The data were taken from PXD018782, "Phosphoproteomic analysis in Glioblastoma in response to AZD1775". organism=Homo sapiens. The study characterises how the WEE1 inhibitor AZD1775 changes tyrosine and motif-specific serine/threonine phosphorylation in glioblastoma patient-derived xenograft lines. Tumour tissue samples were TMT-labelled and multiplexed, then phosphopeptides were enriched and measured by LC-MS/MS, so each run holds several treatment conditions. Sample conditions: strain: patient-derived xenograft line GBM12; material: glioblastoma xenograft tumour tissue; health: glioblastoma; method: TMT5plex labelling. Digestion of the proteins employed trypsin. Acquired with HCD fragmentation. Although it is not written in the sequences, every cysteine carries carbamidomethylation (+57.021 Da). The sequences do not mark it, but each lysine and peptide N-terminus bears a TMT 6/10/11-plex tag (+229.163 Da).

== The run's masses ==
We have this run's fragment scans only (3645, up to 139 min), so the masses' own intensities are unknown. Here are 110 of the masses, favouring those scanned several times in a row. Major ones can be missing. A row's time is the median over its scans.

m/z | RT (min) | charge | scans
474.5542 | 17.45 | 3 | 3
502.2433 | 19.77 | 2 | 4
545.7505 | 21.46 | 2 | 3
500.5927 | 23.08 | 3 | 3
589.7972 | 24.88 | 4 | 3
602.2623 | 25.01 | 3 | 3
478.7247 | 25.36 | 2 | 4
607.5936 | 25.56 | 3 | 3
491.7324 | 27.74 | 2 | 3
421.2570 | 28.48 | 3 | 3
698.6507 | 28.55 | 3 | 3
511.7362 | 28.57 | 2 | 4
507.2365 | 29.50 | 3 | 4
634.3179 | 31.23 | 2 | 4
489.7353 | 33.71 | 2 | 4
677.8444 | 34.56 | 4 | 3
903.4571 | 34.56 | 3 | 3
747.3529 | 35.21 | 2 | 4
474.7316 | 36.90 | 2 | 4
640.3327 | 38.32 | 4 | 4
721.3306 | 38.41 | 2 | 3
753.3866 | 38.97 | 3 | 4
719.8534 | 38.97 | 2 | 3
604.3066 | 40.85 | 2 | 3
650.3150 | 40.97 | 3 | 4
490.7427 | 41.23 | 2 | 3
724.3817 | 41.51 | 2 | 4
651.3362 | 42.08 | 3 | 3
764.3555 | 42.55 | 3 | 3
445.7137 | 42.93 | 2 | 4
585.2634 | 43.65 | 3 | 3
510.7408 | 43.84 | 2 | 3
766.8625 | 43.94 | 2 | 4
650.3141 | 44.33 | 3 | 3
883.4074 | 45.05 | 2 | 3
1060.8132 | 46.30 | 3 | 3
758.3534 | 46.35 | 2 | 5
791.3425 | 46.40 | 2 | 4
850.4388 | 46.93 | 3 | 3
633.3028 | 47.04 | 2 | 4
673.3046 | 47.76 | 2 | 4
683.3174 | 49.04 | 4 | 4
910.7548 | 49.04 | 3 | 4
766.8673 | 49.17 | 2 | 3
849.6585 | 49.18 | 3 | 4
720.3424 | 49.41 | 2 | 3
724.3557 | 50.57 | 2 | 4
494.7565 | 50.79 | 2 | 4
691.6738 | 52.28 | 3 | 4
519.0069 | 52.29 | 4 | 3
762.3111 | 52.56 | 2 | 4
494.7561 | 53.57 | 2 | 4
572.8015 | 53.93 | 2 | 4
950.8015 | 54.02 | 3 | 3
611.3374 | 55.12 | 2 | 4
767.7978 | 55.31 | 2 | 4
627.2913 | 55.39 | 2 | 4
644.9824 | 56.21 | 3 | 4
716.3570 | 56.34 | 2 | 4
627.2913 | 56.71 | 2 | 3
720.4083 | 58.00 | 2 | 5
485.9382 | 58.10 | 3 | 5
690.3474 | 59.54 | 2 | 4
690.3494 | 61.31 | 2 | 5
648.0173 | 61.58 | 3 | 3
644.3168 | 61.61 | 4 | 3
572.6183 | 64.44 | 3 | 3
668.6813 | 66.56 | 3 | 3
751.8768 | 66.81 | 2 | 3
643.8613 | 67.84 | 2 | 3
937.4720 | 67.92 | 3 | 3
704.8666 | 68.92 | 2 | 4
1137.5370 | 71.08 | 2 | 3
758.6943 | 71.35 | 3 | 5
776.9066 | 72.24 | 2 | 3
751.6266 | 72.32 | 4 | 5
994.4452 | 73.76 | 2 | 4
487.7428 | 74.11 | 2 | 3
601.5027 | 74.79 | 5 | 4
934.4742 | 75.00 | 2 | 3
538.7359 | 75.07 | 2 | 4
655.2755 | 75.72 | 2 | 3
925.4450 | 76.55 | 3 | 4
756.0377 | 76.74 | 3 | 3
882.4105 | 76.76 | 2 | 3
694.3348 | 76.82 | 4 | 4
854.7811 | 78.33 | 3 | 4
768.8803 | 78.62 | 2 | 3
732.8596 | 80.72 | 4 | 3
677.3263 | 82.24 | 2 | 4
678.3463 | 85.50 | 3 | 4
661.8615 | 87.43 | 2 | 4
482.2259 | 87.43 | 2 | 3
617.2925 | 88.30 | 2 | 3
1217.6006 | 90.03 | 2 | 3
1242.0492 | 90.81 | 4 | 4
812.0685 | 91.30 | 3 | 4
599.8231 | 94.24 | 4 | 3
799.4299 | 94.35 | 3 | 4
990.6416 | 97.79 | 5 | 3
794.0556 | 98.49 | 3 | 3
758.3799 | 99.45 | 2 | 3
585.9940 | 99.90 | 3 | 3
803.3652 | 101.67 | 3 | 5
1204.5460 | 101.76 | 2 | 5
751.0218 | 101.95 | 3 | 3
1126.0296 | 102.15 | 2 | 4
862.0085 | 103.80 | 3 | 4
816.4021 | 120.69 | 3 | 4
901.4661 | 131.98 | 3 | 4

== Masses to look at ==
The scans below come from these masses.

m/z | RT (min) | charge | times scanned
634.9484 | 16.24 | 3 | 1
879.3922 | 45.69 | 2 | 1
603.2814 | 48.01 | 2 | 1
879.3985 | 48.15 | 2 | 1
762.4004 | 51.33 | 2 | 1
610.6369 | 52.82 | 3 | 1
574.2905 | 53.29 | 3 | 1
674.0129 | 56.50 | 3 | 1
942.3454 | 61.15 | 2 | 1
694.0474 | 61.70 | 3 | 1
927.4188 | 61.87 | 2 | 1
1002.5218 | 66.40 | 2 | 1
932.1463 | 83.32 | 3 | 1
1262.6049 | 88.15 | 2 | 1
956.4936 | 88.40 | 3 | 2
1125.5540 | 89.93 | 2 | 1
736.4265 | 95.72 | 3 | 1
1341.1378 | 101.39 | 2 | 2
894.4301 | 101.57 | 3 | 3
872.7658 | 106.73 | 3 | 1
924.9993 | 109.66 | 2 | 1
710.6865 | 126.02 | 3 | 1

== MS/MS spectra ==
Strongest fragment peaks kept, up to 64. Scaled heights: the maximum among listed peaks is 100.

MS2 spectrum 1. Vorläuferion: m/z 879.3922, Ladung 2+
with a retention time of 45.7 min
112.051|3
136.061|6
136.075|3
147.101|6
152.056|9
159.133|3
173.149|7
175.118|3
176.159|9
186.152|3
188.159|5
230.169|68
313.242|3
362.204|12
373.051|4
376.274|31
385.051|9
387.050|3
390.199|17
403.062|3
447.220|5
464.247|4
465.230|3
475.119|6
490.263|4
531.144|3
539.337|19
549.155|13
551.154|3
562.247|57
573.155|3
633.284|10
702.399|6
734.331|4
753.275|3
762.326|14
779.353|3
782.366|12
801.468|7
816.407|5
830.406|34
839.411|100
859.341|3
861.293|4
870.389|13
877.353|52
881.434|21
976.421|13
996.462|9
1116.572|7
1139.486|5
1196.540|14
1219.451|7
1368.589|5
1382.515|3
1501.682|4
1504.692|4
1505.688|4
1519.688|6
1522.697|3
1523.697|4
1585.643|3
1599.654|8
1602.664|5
Sequence: CGDAEDVY[Phospho]YK
Estimated confidence: 0.99
Identified fragments:
  376.274 y1
  539.337 y2
  782.366 y3
  881.434 y4
  996.462 y5
  1196.540 y7
  1368.589 y9
  390.199 b1
  447.220 b2
  562.247 b3
  633.284 b4
  762.326 b5
  877.353 b6
  976.421 b7
  1219.451 b8
  1382.515 b9
  859.341 b6-H2O
  362.204 a1
  734.331 a5
  830.406 prec-H3PO4++
  870.389 prec-H2O++
  136.075 Imm-Y
  230.169 tag ion

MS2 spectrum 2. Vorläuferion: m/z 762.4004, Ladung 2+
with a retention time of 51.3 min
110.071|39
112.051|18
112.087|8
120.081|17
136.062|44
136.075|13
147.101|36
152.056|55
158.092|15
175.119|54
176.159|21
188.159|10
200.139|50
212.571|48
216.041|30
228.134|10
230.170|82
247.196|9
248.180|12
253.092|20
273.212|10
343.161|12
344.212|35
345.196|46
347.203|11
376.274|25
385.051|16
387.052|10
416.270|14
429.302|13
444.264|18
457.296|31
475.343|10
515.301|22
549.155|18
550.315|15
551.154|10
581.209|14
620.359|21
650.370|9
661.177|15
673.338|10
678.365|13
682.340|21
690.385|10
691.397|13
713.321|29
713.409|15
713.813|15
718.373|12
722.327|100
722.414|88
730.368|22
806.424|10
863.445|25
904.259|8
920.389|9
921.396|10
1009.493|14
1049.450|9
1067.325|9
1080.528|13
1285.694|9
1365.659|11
Sequence: DVAYQY[Phospho]VK
Estimated confidence: 0.99
Identified fragments:
  376.274 y1
  475.343 y2
  718.373 y3
  1009.493 y5
  1080.528 y6
  345.196 b1
  444.264 b2
  515.301 b3
  678.365 b4
  806.424 b5
  1049.450 b6
  416.270 a2
  650.370 a4
  713.409 prec-H3PO4++
  136.075 Imm-Y
  216.041 Imm-Y(ph)
  230.170 tag ion

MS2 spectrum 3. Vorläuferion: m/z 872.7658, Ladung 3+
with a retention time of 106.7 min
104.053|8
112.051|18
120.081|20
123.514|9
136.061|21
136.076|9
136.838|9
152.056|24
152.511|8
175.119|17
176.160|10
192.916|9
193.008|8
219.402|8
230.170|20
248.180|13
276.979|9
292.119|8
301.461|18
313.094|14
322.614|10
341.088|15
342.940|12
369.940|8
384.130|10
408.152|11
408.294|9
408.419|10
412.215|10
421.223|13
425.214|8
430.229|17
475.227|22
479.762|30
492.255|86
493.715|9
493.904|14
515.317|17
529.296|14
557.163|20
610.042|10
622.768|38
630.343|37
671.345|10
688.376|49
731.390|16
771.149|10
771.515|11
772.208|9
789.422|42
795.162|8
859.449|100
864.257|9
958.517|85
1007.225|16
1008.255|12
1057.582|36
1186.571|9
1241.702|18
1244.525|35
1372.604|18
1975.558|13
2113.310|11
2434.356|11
Sequence: WVDTQVVLAMPY[Phospho]DTPVPGYR
Estimated confidence: 0.99
Identified fragments:
  175.119 y1
  492.255 y4
  688.376 y6
  789.422 y7
  1244.525 y10
  622.768 y10++
  515.317 b2
  630.343 b3
  731.390 b4
  859.449 b5
  958.517 b6
  1057.582 b7
  1241.702 b9
  475.227 y4-NH3
  671.345 y6-NH3
  313.094 internal PY[Phospho]-CO
  341.088 internal PY[Phospho]
  557.163 internal PY[Phospho]DT
  104.053 Imm-M
  136.076 Imm-Y
  230.170 tag ion

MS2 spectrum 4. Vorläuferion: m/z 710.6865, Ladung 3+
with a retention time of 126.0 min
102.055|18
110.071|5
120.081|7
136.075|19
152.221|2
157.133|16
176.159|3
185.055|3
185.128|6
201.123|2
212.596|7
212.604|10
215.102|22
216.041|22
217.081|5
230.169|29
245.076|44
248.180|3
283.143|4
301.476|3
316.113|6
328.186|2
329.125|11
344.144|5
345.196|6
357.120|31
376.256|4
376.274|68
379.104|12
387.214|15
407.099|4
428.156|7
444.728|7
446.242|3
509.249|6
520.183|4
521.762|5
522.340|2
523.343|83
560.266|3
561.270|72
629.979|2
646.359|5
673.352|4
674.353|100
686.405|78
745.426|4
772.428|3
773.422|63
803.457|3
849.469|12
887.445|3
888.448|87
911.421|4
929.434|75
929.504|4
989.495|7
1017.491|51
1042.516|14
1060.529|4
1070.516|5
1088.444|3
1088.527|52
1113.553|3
Sequence: DTDIVDEAIY[Phospho]YFK
Estimated confidence: 0.99
Identified fragments:
  376.274 y1
  523.343 y2
  686.405 y3
  929.434 y4
  1042.516 y5
  521.762 y5++
  1113.553 y6
  345.196 b1
  446.242 b2
  561.270 b3
  674.353 b4
  773.422 b5
  888.448 b6
  1017.491 b7
  1088.527 b8
  911.421 y4-H2O
  1070.516 b8-H2O
  646.359 a4
  745.426 a5
  989.495 a7
  1060.529 a8
  157.133 internal AI-CO
  185.128 internal AI
  215.102 internal VD
  217.081 internal TD
  245.076 internal DE
  316.113 internal DEA
  328.186 internal DIV
  329.125 internal IY[Phospho]-CO
  344.144 internal VDE
  357.120 internal IY[Phospho]
  379.104 internal Y[Phospho]Y-CO
  407.099 internal Y[Phospho]Y
  428.156 internal AIY[Phospho]
  520.183 internal IY[Phospho]Y
  102.055 Imm-E
  120.081 Imm-F
  136.075 Imm-Y
  216.041 Imm-Y(ph)
  230.169 tag ion

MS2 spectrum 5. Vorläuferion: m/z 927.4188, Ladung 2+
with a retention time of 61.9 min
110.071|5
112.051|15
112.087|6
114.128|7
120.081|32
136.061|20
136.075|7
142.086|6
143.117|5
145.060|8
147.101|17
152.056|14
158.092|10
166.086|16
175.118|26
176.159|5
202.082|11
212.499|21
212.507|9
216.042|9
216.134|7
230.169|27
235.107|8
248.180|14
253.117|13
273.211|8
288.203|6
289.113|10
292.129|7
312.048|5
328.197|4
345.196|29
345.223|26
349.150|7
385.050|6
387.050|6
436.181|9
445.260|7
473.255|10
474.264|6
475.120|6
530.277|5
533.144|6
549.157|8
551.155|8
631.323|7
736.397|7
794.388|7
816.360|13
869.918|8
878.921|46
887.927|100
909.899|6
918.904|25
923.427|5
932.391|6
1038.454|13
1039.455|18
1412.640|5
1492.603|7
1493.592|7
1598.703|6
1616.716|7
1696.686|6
Sequence: DQGTYEDY[Phospho]VEGLR
Estimated confidence: 0.90
Identified fragments:
  175.118 y1
  288.203 y2
  345.223 y3
  474.264 y4
  816.360 y6
  345.196 b1
  473.255 b2
  530.277 b3
  631.323 b4
  794.388 b5
  923.427 b6
  1038.454 b7
  158.092 y1-NH3
  328.197 y3-NH3
  1492.603 y12-NH3
  445.260 a2
  918.904 prec-NH3++
  112.087 Imm-R-NH3
  136.075 Imm-Y
  216.042 Imm-Y(ph)
  230.169 tag ion

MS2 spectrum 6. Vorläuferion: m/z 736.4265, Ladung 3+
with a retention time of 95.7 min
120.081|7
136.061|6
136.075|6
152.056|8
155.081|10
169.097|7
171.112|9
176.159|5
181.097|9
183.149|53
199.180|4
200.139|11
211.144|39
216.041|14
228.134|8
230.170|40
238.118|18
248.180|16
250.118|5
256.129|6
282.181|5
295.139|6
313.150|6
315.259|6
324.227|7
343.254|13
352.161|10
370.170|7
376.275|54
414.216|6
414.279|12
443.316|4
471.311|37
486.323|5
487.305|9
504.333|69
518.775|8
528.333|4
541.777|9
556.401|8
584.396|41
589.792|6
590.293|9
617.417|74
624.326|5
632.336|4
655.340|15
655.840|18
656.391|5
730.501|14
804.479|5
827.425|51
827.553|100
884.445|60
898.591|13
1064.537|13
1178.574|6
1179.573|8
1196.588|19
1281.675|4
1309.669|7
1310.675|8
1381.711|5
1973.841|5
Sequence: LQLY[Phospho]GPTNIAPIIQK
Estimated confidence: 0.99
Identified fragments:
  376.275 y1
  504.333 y2
  617.417 y3
  730.501 y4
  827.553 y5
  414.279 y5++
  898.591 y6
  343.254 b1
  471.311 b2
  584.396 b3
  827.425 b4
  884.445 b5
  1196.588 b8
  1309.669 b9
  486.323 y2-H2O
  487.305 y2-NH3
  1064.537 b7-H2O
  1178.574 b8-H2O
  315.259 a1
  443.316 a2
  556.401 a3
  1281.675 a9
  155.081 internal GP
  169.097 internal AP
  183.149 internal PI-CO
  200.139 internal NI-CO
  211.144 internal PI
  228.134 internal NI
  238.118 internal GPT-H2O
  256.129 internal GPT
  282.181 internal IAP
  295.139 internal PTN-H2O
  313.150 internal PTN
  324.227 internal PII
  370.170 internal GPTN
  136.075 Imm-Y
  216.041 Imm-Y(ph)
  230.170 tag ion
  1179.573 b8-H2O M+1
  1310.675 b9 M+1

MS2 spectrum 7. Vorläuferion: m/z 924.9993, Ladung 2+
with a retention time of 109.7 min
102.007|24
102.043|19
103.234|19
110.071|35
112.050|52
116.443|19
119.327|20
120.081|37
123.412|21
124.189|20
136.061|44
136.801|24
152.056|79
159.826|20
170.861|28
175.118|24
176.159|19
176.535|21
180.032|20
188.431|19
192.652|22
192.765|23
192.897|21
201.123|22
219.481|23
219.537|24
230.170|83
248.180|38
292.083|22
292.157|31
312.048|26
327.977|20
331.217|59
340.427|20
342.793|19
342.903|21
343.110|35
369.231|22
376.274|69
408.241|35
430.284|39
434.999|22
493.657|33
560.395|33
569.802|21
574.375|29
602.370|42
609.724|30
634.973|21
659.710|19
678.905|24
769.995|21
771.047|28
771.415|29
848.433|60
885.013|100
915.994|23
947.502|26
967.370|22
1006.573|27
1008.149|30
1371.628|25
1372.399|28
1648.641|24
Sequence: TVTAMDVVY[Phospho]ALK
Estimated confidence: 0.99
Identified fragments:
  376.274 y1
  560.395 y3
  331.217 b1
  430.284 b2
  602.370 b4
  848.433 b6
  947.502 b7
  574.375 a4
  915.994 prec-H2O++
  230.170 tag ion

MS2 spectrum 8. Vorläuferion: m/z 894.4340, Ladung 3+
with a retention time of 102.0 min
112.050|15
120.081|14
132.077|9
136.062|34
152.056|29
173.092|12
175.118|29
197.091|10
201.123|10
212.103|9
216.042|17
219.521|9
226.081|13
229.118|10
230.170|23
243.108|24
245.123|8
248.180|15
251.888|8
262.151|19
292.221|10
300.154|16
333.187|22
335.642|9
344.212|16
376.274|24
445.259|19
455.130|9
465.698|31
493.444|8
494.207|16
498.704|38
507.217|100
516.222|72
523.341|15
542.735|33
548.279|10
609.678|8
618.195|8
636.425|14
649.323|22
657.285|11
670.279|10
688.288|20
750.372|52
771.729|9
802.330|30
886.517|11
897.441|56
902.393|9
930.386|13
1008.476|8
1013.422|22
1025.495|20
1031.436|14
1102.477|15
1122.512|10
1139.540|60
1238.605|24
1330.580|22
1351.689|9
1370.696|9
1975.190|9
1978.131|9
Sequence: NTY[Phospho]NQTALDIVNQFTTSQASR
Estimated confidence: 0.99
Identified fragments:
  175.118 y1
  262.151 y2
  333.187 y3
  548.279 y5
  649.323 y6
  750.372 y7
  897.441 y8
  1025.495 y9
  1139.540 y10
  1238.605 y11
  1351.689 y12
  344.212 b1
  445.259 b2
  688.288 b3
  802.330 b4
  930.386 b5
  1031.436 b6
  1102.477 b7
  1330.580 b9
  245.123 y2-NH3
  1008.476 y9-NH3
  1122.512 y10-NH3
  670.279 b3-H2O
  1013.422 b6-H2O
  902.393 a5
  173.092 internal TA
  201.123 internal LD-CO
  229.118 internal LD
  243.108 internal NQ
  300.154 internal ALD
  120.081 Imm-F
  216.042 Imm-Y(ph)
  230.170 tag ion

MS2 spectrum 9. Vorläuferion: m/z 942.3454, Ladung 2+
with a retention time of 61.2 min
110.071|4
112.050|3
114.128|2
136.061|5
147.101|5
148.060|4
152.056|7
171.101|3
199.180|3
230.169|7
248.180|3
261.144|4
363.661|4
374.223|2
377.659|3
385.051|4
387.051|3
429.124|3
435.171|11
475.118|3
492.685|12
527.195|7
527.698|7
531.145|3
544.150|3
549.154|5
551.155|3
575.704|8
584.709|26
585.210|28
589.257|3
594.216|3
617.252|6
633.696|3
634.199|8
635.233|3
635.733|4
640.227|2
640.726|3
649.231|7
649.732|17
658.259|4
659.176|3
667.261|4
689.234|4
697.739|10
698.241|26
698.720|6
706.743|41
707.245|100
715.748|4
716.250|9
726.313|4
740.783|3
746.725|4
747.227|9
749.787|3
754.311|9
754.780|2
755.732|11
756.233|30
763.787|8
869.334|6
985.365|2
Sequence: SGY[Phospho]HDDS[Phospho]DEDLLE
Estimated confidence: 0.55
Competing matches: S[Phospho]GYHDDS[Phospho]DEDLLE (0.45)
Identified fragments (top candidate):
  148.060 y1
  261.144 y2
  374.223 b2
  617.252 b3
  754.311 b4
  869.334 b5
  492.685 b6++
  633.696 b8++
  755.732 b10++
  527.195 b7-H3PO4++
  584.709 b8-H3PO4++
  649.231 b9-H3PO4++
  706.743 b10-H3PO4++
  746.725 b10-H2O++
  589.257 a3
  726.313 a4
  110.071 Imm-H
  230.169 tag ion
  527.698 b7-H3PO4++ M+1
  585.210 b8-H3PO4++ M+1

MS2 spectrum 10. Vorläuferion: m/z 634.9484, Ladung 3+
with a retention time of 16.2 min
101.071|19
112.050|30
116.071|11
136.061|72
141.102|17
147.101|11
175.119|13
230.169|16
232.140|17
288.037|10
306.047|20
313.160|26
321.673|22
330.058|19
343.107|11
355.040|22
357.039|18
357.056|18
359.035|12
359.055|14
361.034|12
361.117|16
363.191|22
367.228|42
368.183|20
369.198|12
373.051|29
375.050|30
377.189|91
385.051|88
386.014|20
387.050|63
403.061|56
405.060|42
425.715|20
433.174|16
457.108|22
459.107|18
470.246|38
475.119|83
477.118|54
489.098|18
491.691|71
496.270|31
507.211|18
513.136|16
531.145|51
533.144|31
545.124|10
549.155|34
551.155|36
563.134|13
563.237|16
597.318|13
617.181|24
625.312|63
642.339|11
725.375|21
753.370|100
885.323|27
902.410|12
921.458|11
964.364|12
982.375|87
Sequence: HEEQPAPGY[Phospho]DTHGR
Estimated confidence: 0.99
Identified fragments:
  175.119 y1
  232.140 y2
  369.198 y3
  470.246 y4
  885.323 y7
  982.375 y8
  491.691 y8++
  367.228 b1
  496.270 b2
  625.312 b3
  313.160 b3++
  753.370 b4
  377.189 b4++
  425.715 b5++
  921.458 b6
  964.364 y8-H2O
  368.183 b4-H2O++
  597.318 a3
  725.375 a4
  513.136 internal PGY[Phospho]D
  101.071 Imm-Q
  230.169 tag ion

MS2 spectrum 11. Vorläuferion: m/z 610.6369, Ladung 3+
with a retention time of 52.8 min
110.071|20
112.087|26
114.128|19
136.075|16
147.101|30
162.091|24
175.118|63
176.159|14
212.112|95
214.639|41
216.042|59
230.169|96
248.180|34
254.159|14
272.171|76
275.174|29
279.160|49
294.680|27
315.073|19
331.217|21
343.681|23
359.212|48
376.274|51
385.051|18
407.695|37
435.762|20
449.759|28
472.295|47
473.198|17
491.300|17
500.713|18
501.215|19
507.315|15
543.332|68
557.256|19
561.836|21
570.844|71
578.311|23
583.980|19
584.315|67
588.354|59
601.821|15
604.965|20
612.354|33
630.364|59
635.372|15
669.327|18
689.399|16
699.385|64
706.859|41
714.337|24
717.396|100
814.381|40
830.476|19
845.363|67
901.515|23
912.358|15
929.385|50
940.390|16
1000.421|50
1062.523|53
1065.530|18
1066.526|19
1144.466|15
Sequence: ELASSLAY[Phospho]EERPR
Estimated confidence: 0.99
Identified fragments:
  175.118 y1
  272.171 y2
  214.639 y3++
  279.160 y4++
  343.681 y5++
  929.385 y6
  1000.421 y7
  500.713 y7++
  557.256 y8++
  359.212 b1
  472.295 b2
  543.332 b3
  630.364 b4
  717.396 b5
  830.476 b6
  901.515 b7
  254.159 y2-H2O
  669.327 y5-NH3
  912.358 y6-NH3
  612.354 b4-H2O
  699.385 b5-H2O
  331.217 a1
  689.399 a5
  604.965 prec-NH3+++
  315.073 internal AY[Phospho]
  112.087 Imm-R-NH3
  136.075 Imm-Y
  216.042 Imm-Y(ph)
  230.169 tag ion
  501.215 y7++ M+1

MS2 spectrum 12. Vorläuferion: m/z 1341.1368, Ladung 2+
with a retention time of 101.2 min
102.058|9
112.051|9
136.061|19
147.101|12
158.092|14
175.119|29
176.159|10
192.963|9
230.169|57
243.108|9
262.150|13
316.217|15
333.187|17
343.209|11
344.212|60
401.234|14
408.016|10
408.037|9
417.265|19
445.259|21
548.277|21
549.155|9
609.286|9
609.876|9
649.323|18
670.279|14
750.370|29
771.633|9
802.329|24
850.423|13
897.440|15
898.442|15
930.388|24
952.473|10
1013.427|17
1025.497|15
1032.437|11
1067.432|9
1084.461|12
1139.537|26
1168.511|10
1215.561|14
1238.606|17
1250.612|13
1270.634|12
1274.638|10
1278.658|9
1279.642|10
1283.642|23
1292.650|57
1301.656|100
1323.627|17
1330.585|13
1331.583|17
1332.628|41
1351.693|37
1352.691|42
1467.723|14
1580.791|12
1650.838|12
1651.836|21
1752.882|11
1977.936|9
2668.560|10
Same neutral mass as scan 8, at another charge. Shared peaks include that scan's y5, y6, y7, y8, y9, y10, y11 and y12.
Sequence: NTY[Phospho]NQTALDIVNQFTTSQASR
Estimated confidence: 0.99
Identified fragments:
  175.119 y1
  262.150 y2
  333.187 y3
  548.277 y5
  649.323 y6
  750.370 y7
  897.440 y8
  1025.497 y9
  1139.537 y10
  1238.606 y11
  1351.693 y12
  1650.838 y15
  344.212 b1
  445.259 b2
  802.329 b4
  930.388 b5
  1215.561 b8
  1330.585 b9
  158.092 y1-NH3
  670.279 b3-H2O
  1013.427 b6-H2O
  1084.461 b7-H2O
  316.217 a1
  417.265 a2
  1332.628 prec-NH3++
  243.108 internal NQ
  230.169 tag ion
  898.442 y8 M+1
  1331.583 b9 M+1
  1352.691 y12 M+1
  1651.836 y15 M+1

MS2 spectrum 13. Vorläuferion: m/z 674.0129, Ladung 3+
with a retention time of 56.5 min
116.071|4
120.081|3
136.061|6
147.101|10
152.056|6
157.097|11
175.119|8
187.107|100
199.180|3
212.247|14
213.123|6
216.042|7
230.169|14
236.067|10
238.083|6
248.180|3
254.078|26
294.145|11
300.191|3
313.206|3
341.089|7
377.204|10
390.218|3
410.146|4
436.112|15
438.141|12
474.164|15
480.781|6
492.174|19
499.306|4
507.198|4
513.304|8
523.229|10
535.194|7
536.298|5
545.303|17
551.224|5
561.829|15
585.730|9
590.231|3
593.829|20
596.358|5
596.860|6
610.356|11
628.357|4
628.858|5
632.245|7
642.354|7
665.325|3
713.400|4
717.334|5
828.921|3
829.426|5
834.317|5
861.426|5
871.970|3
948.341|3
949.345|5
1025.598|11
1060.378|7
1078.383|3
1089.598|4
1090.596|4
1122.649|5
Sequence: M[Oxidation]PEKEPPPPY[Phospho]LPA
Estimated confidence: 0.99
Identified fragments:
  187.107 y2
  300.191 y3
  377.204 b1
  480.781 b4++
  1089.598 b5
  545.303 b5++
  593.829 b6++
  642.354 b7++
  1025.598 b5-CH4SO
  536.298 b5-H2O++
  1122.649 b6-CH4SO
  438.141 internal PPY[Phospho]
  535.194 internal PPPY[Phospho]
  551.224 internal PPY[Phospho]L
  632.245 internal PPPPY[Phospho]
  713.400 internal PEKE
  216.042 Imm-Y(ph)
  230.169 tag ion
  1090.596 b5 M+1

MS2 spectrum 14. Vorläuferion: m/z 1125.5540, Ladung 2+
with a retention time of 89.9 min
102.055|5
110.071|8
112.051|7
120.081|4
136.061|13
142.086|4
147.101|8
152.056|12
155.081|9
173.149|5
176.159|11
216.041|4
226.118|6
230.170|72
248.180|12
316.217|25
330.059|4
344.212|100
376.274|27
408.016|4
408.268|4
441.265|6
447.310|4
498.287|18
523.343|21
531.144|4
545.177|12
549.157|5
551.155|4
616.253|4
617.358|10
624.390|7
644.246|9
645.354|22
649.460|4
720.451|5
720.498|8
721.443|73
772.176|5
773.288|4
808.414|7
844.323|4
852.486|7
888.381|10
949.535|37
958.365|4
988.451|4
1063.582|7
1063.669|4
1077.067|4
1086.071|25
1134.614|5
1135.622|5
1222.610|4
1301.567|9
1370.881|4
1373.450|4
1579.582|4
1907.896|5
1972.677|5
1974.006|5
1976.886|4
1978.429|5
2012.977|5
Sequence: NPGFY[Phospho]VEANPMPTFK
Estimated confidence: 0.99
Identified fragments:
  376.274 y1
  523.343 y2
  624.390 y3
  721.443 y4
  852.486 y5
  949.535 y6
  1063.582 y7
  1134.614 y8
  344.212 b1
  441.265 b2
  498.287 b3
  645.354 b4
  888.381 b5
  1301.567 b9
  316.217 a1
  617.358 a4
  155.081 internal PG
  545.177 internal PGFY[Phospho]
  644.246 internal PGFY[Phospho]V
  773.288 internal PGFY[Phospho]VE
  102.055 Imm-E
  120.081 Imm-F
  216.041 Imm-Y(ph)
  230.170 tag ion
  1135.622 y8 M+1

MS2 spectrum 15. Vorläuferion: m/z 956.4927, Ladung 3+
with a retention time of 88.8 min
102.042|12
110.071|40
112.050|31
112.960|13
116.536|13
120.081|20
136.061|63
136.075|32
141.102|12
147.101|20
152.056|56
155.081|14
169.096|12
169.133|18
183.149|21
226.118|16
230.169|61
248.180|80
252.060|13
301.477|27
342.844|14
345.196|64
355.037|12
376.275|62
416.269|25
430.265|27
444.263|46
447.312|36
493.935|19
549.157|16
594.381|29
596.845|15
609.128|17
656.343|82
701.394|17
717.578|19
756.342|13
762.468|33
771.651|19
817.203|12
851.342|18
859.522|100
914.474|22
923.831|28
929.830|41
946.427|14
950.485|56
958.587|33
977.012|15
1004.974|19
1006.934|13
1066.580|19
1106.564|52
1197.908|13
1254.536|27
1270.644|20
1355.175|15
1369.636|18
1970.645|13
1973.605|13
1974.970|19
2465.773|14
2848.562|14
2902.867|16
Sequence: DVPDGPLLREETY[Phospho]DVPPAFAK
Estimated confidence: 0.99
Identified fragments:
  376.275 y1
  447.312 y2
  594.381 y3
  762.468 y5
  859.522 y6
  430.265 y6++
  958.587 y7
  1106.564 y17++
  345.196 b1
  444.263 b2
  656.343 b4
  596.845 b9++
  1004.974 b15++
  946.427 b14-H2O++
  416.269 a2
  923.831 prec-H3PO4+++
  950.485 prec-H2O+++
  141.102 internal PA-CO
  155.081 internal GP
  169.096 internal PA
  120.081 Imm-F
  136.075 Imm-Y
  230.169 tag ion

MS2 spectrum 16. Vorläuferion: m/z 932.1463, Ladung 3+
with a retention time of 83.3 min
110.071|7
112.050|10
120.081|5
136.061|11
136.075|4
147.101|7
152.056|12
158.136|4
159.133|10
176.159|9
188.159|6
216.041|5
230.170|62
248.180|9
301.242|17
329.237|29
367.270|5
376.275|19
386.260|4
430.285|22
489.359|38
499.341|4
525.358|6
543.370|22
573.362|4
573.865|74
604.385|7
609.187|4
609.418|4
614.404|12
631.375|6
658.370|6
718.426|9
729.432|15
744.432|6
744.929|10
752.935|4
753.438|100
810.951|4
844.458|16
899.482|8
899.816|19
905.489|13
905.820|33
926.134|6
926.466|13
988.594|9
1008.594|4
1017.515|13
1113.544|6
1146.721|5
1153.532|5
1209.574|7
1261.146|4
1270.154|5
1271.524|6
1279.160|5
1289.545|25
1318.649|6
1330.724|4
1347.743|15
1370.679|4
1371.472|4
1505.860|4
Sequence: VTIADDY[Phospho]SDPFDAKNDLK
Estimated confidence: 0.99
Identified fragments:
  376.275 y1
  489.359 y2
  604.385 y3
  718.426 y4
  1146.721 y6
  573.865 y6++
  631.375 y7++
  1505.860 y9
  753.438 y9++
  810.951 y10++
  329.237 b1
  430.285 b2
  543.370 b3
  614.404 b4
  729.432 b5
  844.458 b6
  1289.545 b9
  1153.532 b16++
  744.432 y9-H2O++
  744.929 y9-NH3++
  525.358 b3-H2O
  1271.524 b9-H2O
  301.242 a1
  899.482 prec-H3PO4+++
  926.134 prec-H2O+++
  926.466 prec-NH3+++
  658.370 internal DAKN
  120.081 Imm-F
  136.075 Imm-Y
  216.041 Imm-Y(ph)
  230.170 tag ion
  899.816 prec-H3PO4+++ M+1

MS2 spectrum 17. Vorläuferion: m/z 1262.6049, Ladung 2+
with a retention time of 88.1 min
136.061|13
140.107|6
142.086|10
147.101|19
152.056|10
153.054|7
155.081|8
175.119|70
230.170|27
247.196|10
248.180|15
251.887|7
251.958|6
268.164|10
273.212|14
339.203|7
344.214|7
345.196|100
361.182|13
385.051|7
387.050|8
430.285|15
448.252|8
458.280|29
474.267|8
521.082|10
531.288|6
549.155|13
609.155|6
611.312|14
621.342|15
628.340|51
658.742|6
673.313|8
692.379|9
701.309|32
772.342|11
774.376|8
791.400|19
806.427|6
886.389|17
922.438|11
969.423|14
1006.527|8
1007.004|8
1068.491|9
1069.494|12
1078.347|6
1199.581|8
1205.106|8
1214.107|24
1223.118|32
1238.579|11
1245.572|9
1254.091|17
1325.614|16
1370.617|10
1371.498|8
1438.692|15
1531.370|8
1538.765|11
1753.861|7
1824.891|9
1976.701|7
Sequence: DLY[Phospho]ANTVLSGGTTMYPGIADR
Estimated confidence: 0.99
Identified fragments:
  175.119 y1
  361.182 y3
  474.267 y4
  531.288 y5
  628.340 y6
  791.400 y7
  922.438 y8
  1238.579 y12
  1325.614 y13
  1438.692 y14
  345.196 b1
  458.280 b2
  701.309 b3
  772.342 b4
  886.389 b5
  1199.581 b8
  611.312 y6-NH3
  774.376 y7-NH3
  969.423 b6-H2O
  1068.491 b7-H2O
  430.285 a2
  673.313 a3
  1254.091 prec-NH3++
  155.081 internal PG
  268.164 internal PGI
  339.203 internal PGIA
  230.170 tag ion
  1069.494 b7-H2O M+1

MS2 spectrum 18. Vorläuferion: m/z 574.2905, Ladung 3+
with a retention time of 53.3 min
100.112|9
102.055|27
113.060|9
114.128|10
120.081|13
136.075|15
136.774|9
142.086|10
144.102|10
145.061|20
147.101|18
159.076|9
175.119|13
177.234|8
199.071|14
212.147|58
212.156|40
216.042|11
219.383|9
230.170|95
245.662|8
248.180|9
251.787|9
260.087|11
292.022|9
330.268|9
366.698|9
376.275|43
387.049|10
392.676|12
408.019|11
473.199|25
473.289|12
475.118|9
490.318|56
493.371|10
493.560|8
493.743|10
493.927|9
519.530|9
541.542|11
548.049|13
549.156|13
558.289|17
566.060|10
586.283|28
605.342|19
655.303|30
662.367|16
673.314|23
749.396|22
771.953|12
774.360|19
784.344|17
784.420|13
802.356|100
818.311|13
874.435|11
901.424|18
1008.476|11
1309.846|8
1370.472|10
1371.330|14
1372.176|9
Sequence: Y[Phospho]LSEVASGDNK
Estimated confidence: 0.99
Identified fragments:
  376.275 y1
  490.318 y2
  245.662 y2++
  605.342 y3
  662.367 y4
  749.396 y5
  473.199 b1
  586.283 b2
  673.314 b3
  802.356 b4
  901.424 b5
  473.289 y2-NH3
  655.303 b3-H2O
  784.344 b4-H2O
  558.289 a2
  774.360 a4
  260.087 internal SGD
  102.055 Imm-E
  136.075 Imm-Y
  216.042 Imm-Y(ph)
  230.170 tag ion

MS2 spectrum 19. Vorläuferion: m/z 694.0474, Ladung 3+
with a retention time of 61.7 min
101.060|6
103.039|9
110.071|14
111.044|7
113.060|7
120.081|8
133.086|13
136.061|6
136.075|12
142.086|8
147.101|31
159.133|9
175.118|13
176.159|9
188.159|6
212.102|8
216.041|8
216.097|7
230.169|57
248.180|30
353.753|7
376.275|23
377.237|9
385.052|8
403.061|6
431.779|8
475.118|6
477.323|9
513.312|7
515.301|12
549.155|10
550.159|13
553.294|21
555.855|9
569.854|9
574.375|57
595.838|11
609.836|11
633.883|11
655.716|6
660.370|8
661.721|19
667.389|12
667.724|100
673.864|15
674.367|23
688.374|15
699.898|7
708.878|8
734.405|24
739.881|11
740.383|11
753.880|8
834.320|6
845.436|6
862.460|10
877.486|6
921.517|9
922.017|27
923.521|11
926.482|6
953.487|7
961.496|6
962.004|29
Sequence: FKQY[Phospho]LQCPTK
Estimated confidence: 0.99
Identified fragments:
  376.275 y1
  477.323 y2
  574.375 y3
  734.405 y4
  862.460 y5
  377.237 b1
  431.779 b3++
  553.294 b4++
  609.836 b5++
  673.864 b6++
  753.880 b7++
  845.436 y5-NH3
  688.374 prec-NH3+++
  120.081 Imm-F
  136.075 Imm-Y
  216.041 Imm-Y(ph)
  230.169 tag ion
  674.367 b6++ M+1

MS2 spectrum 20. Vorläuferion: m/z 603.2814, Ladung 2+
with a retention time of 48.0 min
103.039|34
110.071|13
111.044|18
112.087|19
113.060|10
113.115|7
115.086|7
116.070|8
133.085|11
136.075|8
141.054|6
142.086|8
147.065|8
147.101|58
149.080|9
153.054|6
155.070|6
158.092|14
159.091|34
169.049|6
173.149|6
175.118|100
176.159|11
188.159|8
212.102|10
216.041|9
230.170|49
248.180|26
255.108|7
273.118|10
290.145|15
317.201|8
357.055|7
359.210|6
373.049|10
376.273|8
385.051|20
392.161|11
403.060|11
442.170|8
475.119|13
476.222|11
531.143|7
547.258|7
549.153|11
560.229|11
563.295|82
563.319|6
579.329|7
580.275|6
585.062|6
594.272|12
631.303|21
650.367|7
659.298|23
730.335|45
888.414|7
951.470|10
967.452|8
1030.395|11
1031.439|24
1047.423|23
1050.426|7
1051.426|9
Sequence: SY[Phospho]VAWDR
Estimated confidence: 0.99
Identified fragments:
  175.118 y1
  290.145 y2
  476.222 y3
  547.258 y4
  317.201 b1
  560.229 b2
  659.298 b3
  730.335 b4
  1031.439 b6
  158.092 y1-NH3
  273.118 y2-NH3
  631.303 a3
  594.272 prec-H2O++
  112.087 Imm-R-NH3
  136.075 Imm-Y
  159.091 Imm-W
  216.041 Imm-Y(ph)
  230.170 tag ion

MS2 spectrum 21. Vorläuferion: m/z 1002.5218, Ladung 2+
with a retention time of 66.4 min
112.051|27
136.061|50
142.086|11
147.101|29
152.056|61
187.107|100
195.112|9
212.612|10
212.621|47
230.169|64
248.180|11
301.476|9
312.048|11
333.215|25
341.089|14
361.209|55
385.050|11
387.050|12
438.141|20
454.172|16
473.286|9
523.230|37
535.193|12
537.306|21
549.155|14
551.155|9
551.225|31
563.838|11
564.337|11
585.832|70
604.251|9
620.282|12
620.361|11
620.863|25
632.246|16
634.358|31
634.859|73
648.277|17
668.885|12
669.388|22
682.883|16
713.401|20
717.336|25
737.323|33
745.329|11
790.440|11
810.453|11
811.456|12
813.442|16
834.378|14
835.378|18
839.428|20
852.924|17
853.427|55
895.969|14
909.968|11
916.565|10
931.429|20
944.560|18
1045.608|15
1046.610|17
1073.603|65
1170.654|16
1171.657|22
Relative to scan 13, this peptide measures about 15.99 Da lighter. Recurring here: scan 13's y2. Shifted by that mass, divided by the ion's charge: scan 13's b1 to 361.209, b5 to 1073.603, b6++ to 585.832, b7++ to 634.358.
Sequence: MPEKEPPPPY[Phospho]LPA
Estimated confidence: 0.99
Identified fragments:
  187.107 y2
  737.323 y6
  834.378 y7
  931.429 y8
  361.209 b1
  944.560 b4
  1073.603 b5
  1170.654 b6
  585.832 b6++
  634.358 b7++
  682.883 b8++
  852.924 b10++
  333.215 a1
  916.565 a4
  1045.608 a5
  438.141 internal PPY[Phospho]
  454.172 internal PY[Phospho]L
  535.193 internal PPPY[Phospho]
  551.225 internal PPY[Phospho]L
  632.246 internal PPPPY[Phospho]
  648.277 internal PPPY[Phospho]L
  713.401 internal PEKE
  745.329 internal PPPPY[Phospho]L
  810.453 internal PEKEP
  230.169 tag ion
  1046.610 a5 M+1
  1171.657 b6 M+1

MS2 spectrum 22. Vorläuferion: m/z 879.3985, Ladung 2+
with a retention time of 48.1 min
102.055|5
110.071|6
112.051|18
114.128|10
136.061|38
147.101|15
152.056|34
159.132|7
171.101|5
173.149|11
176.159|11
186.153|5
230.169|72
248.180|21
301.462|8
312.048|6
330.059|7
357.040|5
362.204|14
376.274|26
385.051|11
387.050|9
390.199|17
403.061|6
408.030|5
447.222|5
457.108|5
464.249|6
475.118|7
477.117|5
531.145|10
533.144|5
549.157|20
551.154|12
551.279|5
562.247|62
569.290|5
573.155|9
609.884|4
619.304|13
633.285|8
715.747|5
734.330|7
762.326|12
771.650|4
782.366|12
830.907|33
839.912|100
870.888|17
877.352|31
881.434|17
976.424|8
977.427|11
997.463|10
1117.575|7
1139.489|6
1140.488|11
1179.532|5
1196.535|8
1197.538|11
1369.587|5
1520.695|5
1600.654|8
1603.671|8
Same precursor as scan 1, but 2 min later. A modification may sit on another residue here, which would move the fragments between the two sites. The peaks in common include that scan's b4, b5, b6, b7, y1, y3, y4 and y7.
Sequence: CGDAEDVYY[Phospho]K
Estimated confidence: 0.99
Identified fragments:
  376.274 y1
  619.304 y2
  782.366 y3
  881.434 y4
  1196.535 y7
  390.199 b1
  447.222 b2
  562.247 b3
  633.285 b4
  762.326 b5
  877.352 b6
  976.424 b7
  1139.489 b8
  362.204 a1
  734.330 a5
  870.888 prec-NH3++
  102.055 Imm-E
  230.169 tag ion
  1197.538 y7 M+1

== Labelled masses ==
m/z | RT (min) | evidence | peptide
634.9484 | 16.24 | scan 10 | HEEQPAPGY[Phospho]DTHGR
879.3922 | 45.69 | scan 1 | CGDAEDVY[Phospho]YK
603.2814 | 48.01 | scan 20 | SY[Phospho]VAWDR
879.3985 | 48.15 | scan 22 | CGDAEDVYY[Phospho]K
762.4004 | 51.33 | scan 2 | DVAYQY[Phospho]VK
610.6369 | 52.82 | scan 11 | ELASSLAY[Phospho]EERPR
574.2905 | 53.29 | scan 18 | Y[Phospho]LSEVASGDNK
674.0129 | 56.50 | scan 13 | M[Oxidation]PEKEPPPPY[Phospho]LPA
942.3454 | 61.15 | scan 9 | SGY[Phospho]HDDS[Phospho]DEDLLE (site uncertain)
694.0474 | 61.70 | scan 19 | FKQY[Phospho]LQCPTK
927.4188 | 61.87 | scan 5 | DQGTYEDY[Phospho]VEGLR
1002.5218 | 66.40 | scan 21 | MPEKEPPPPY[Phospho]LPA
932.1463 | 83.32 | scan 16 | VTIADDY[Phospho]SDPFDAKNDLK
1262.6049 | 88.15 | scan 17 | DLY[Phospho]ANTVLSGGTTMYPGIADR
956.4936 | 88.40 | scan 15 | DVPDGPLLREETY[Phospho]DVPPAFAK
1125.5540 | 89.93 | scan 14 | NPGFY[Phospho]VEANPMPTFK
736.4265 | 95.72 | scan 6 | LQLY[Phospho]GPTNIAPIIQK
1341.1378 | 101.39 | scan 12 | NTY[Phospho]NQTALDIVNQFTTSQASR
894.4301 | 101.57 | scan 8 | NTY[Phospho]NQTALDIVNQFTTSQASR
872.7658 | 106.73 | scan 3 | WVDTQVVLAMPY[Phospho]DTPVPGYR
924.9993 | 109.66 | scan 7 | TVTAMDVVY[Phospho]ALK
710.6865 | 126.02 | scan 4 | DTDIVDEAIY[Phospho]YFK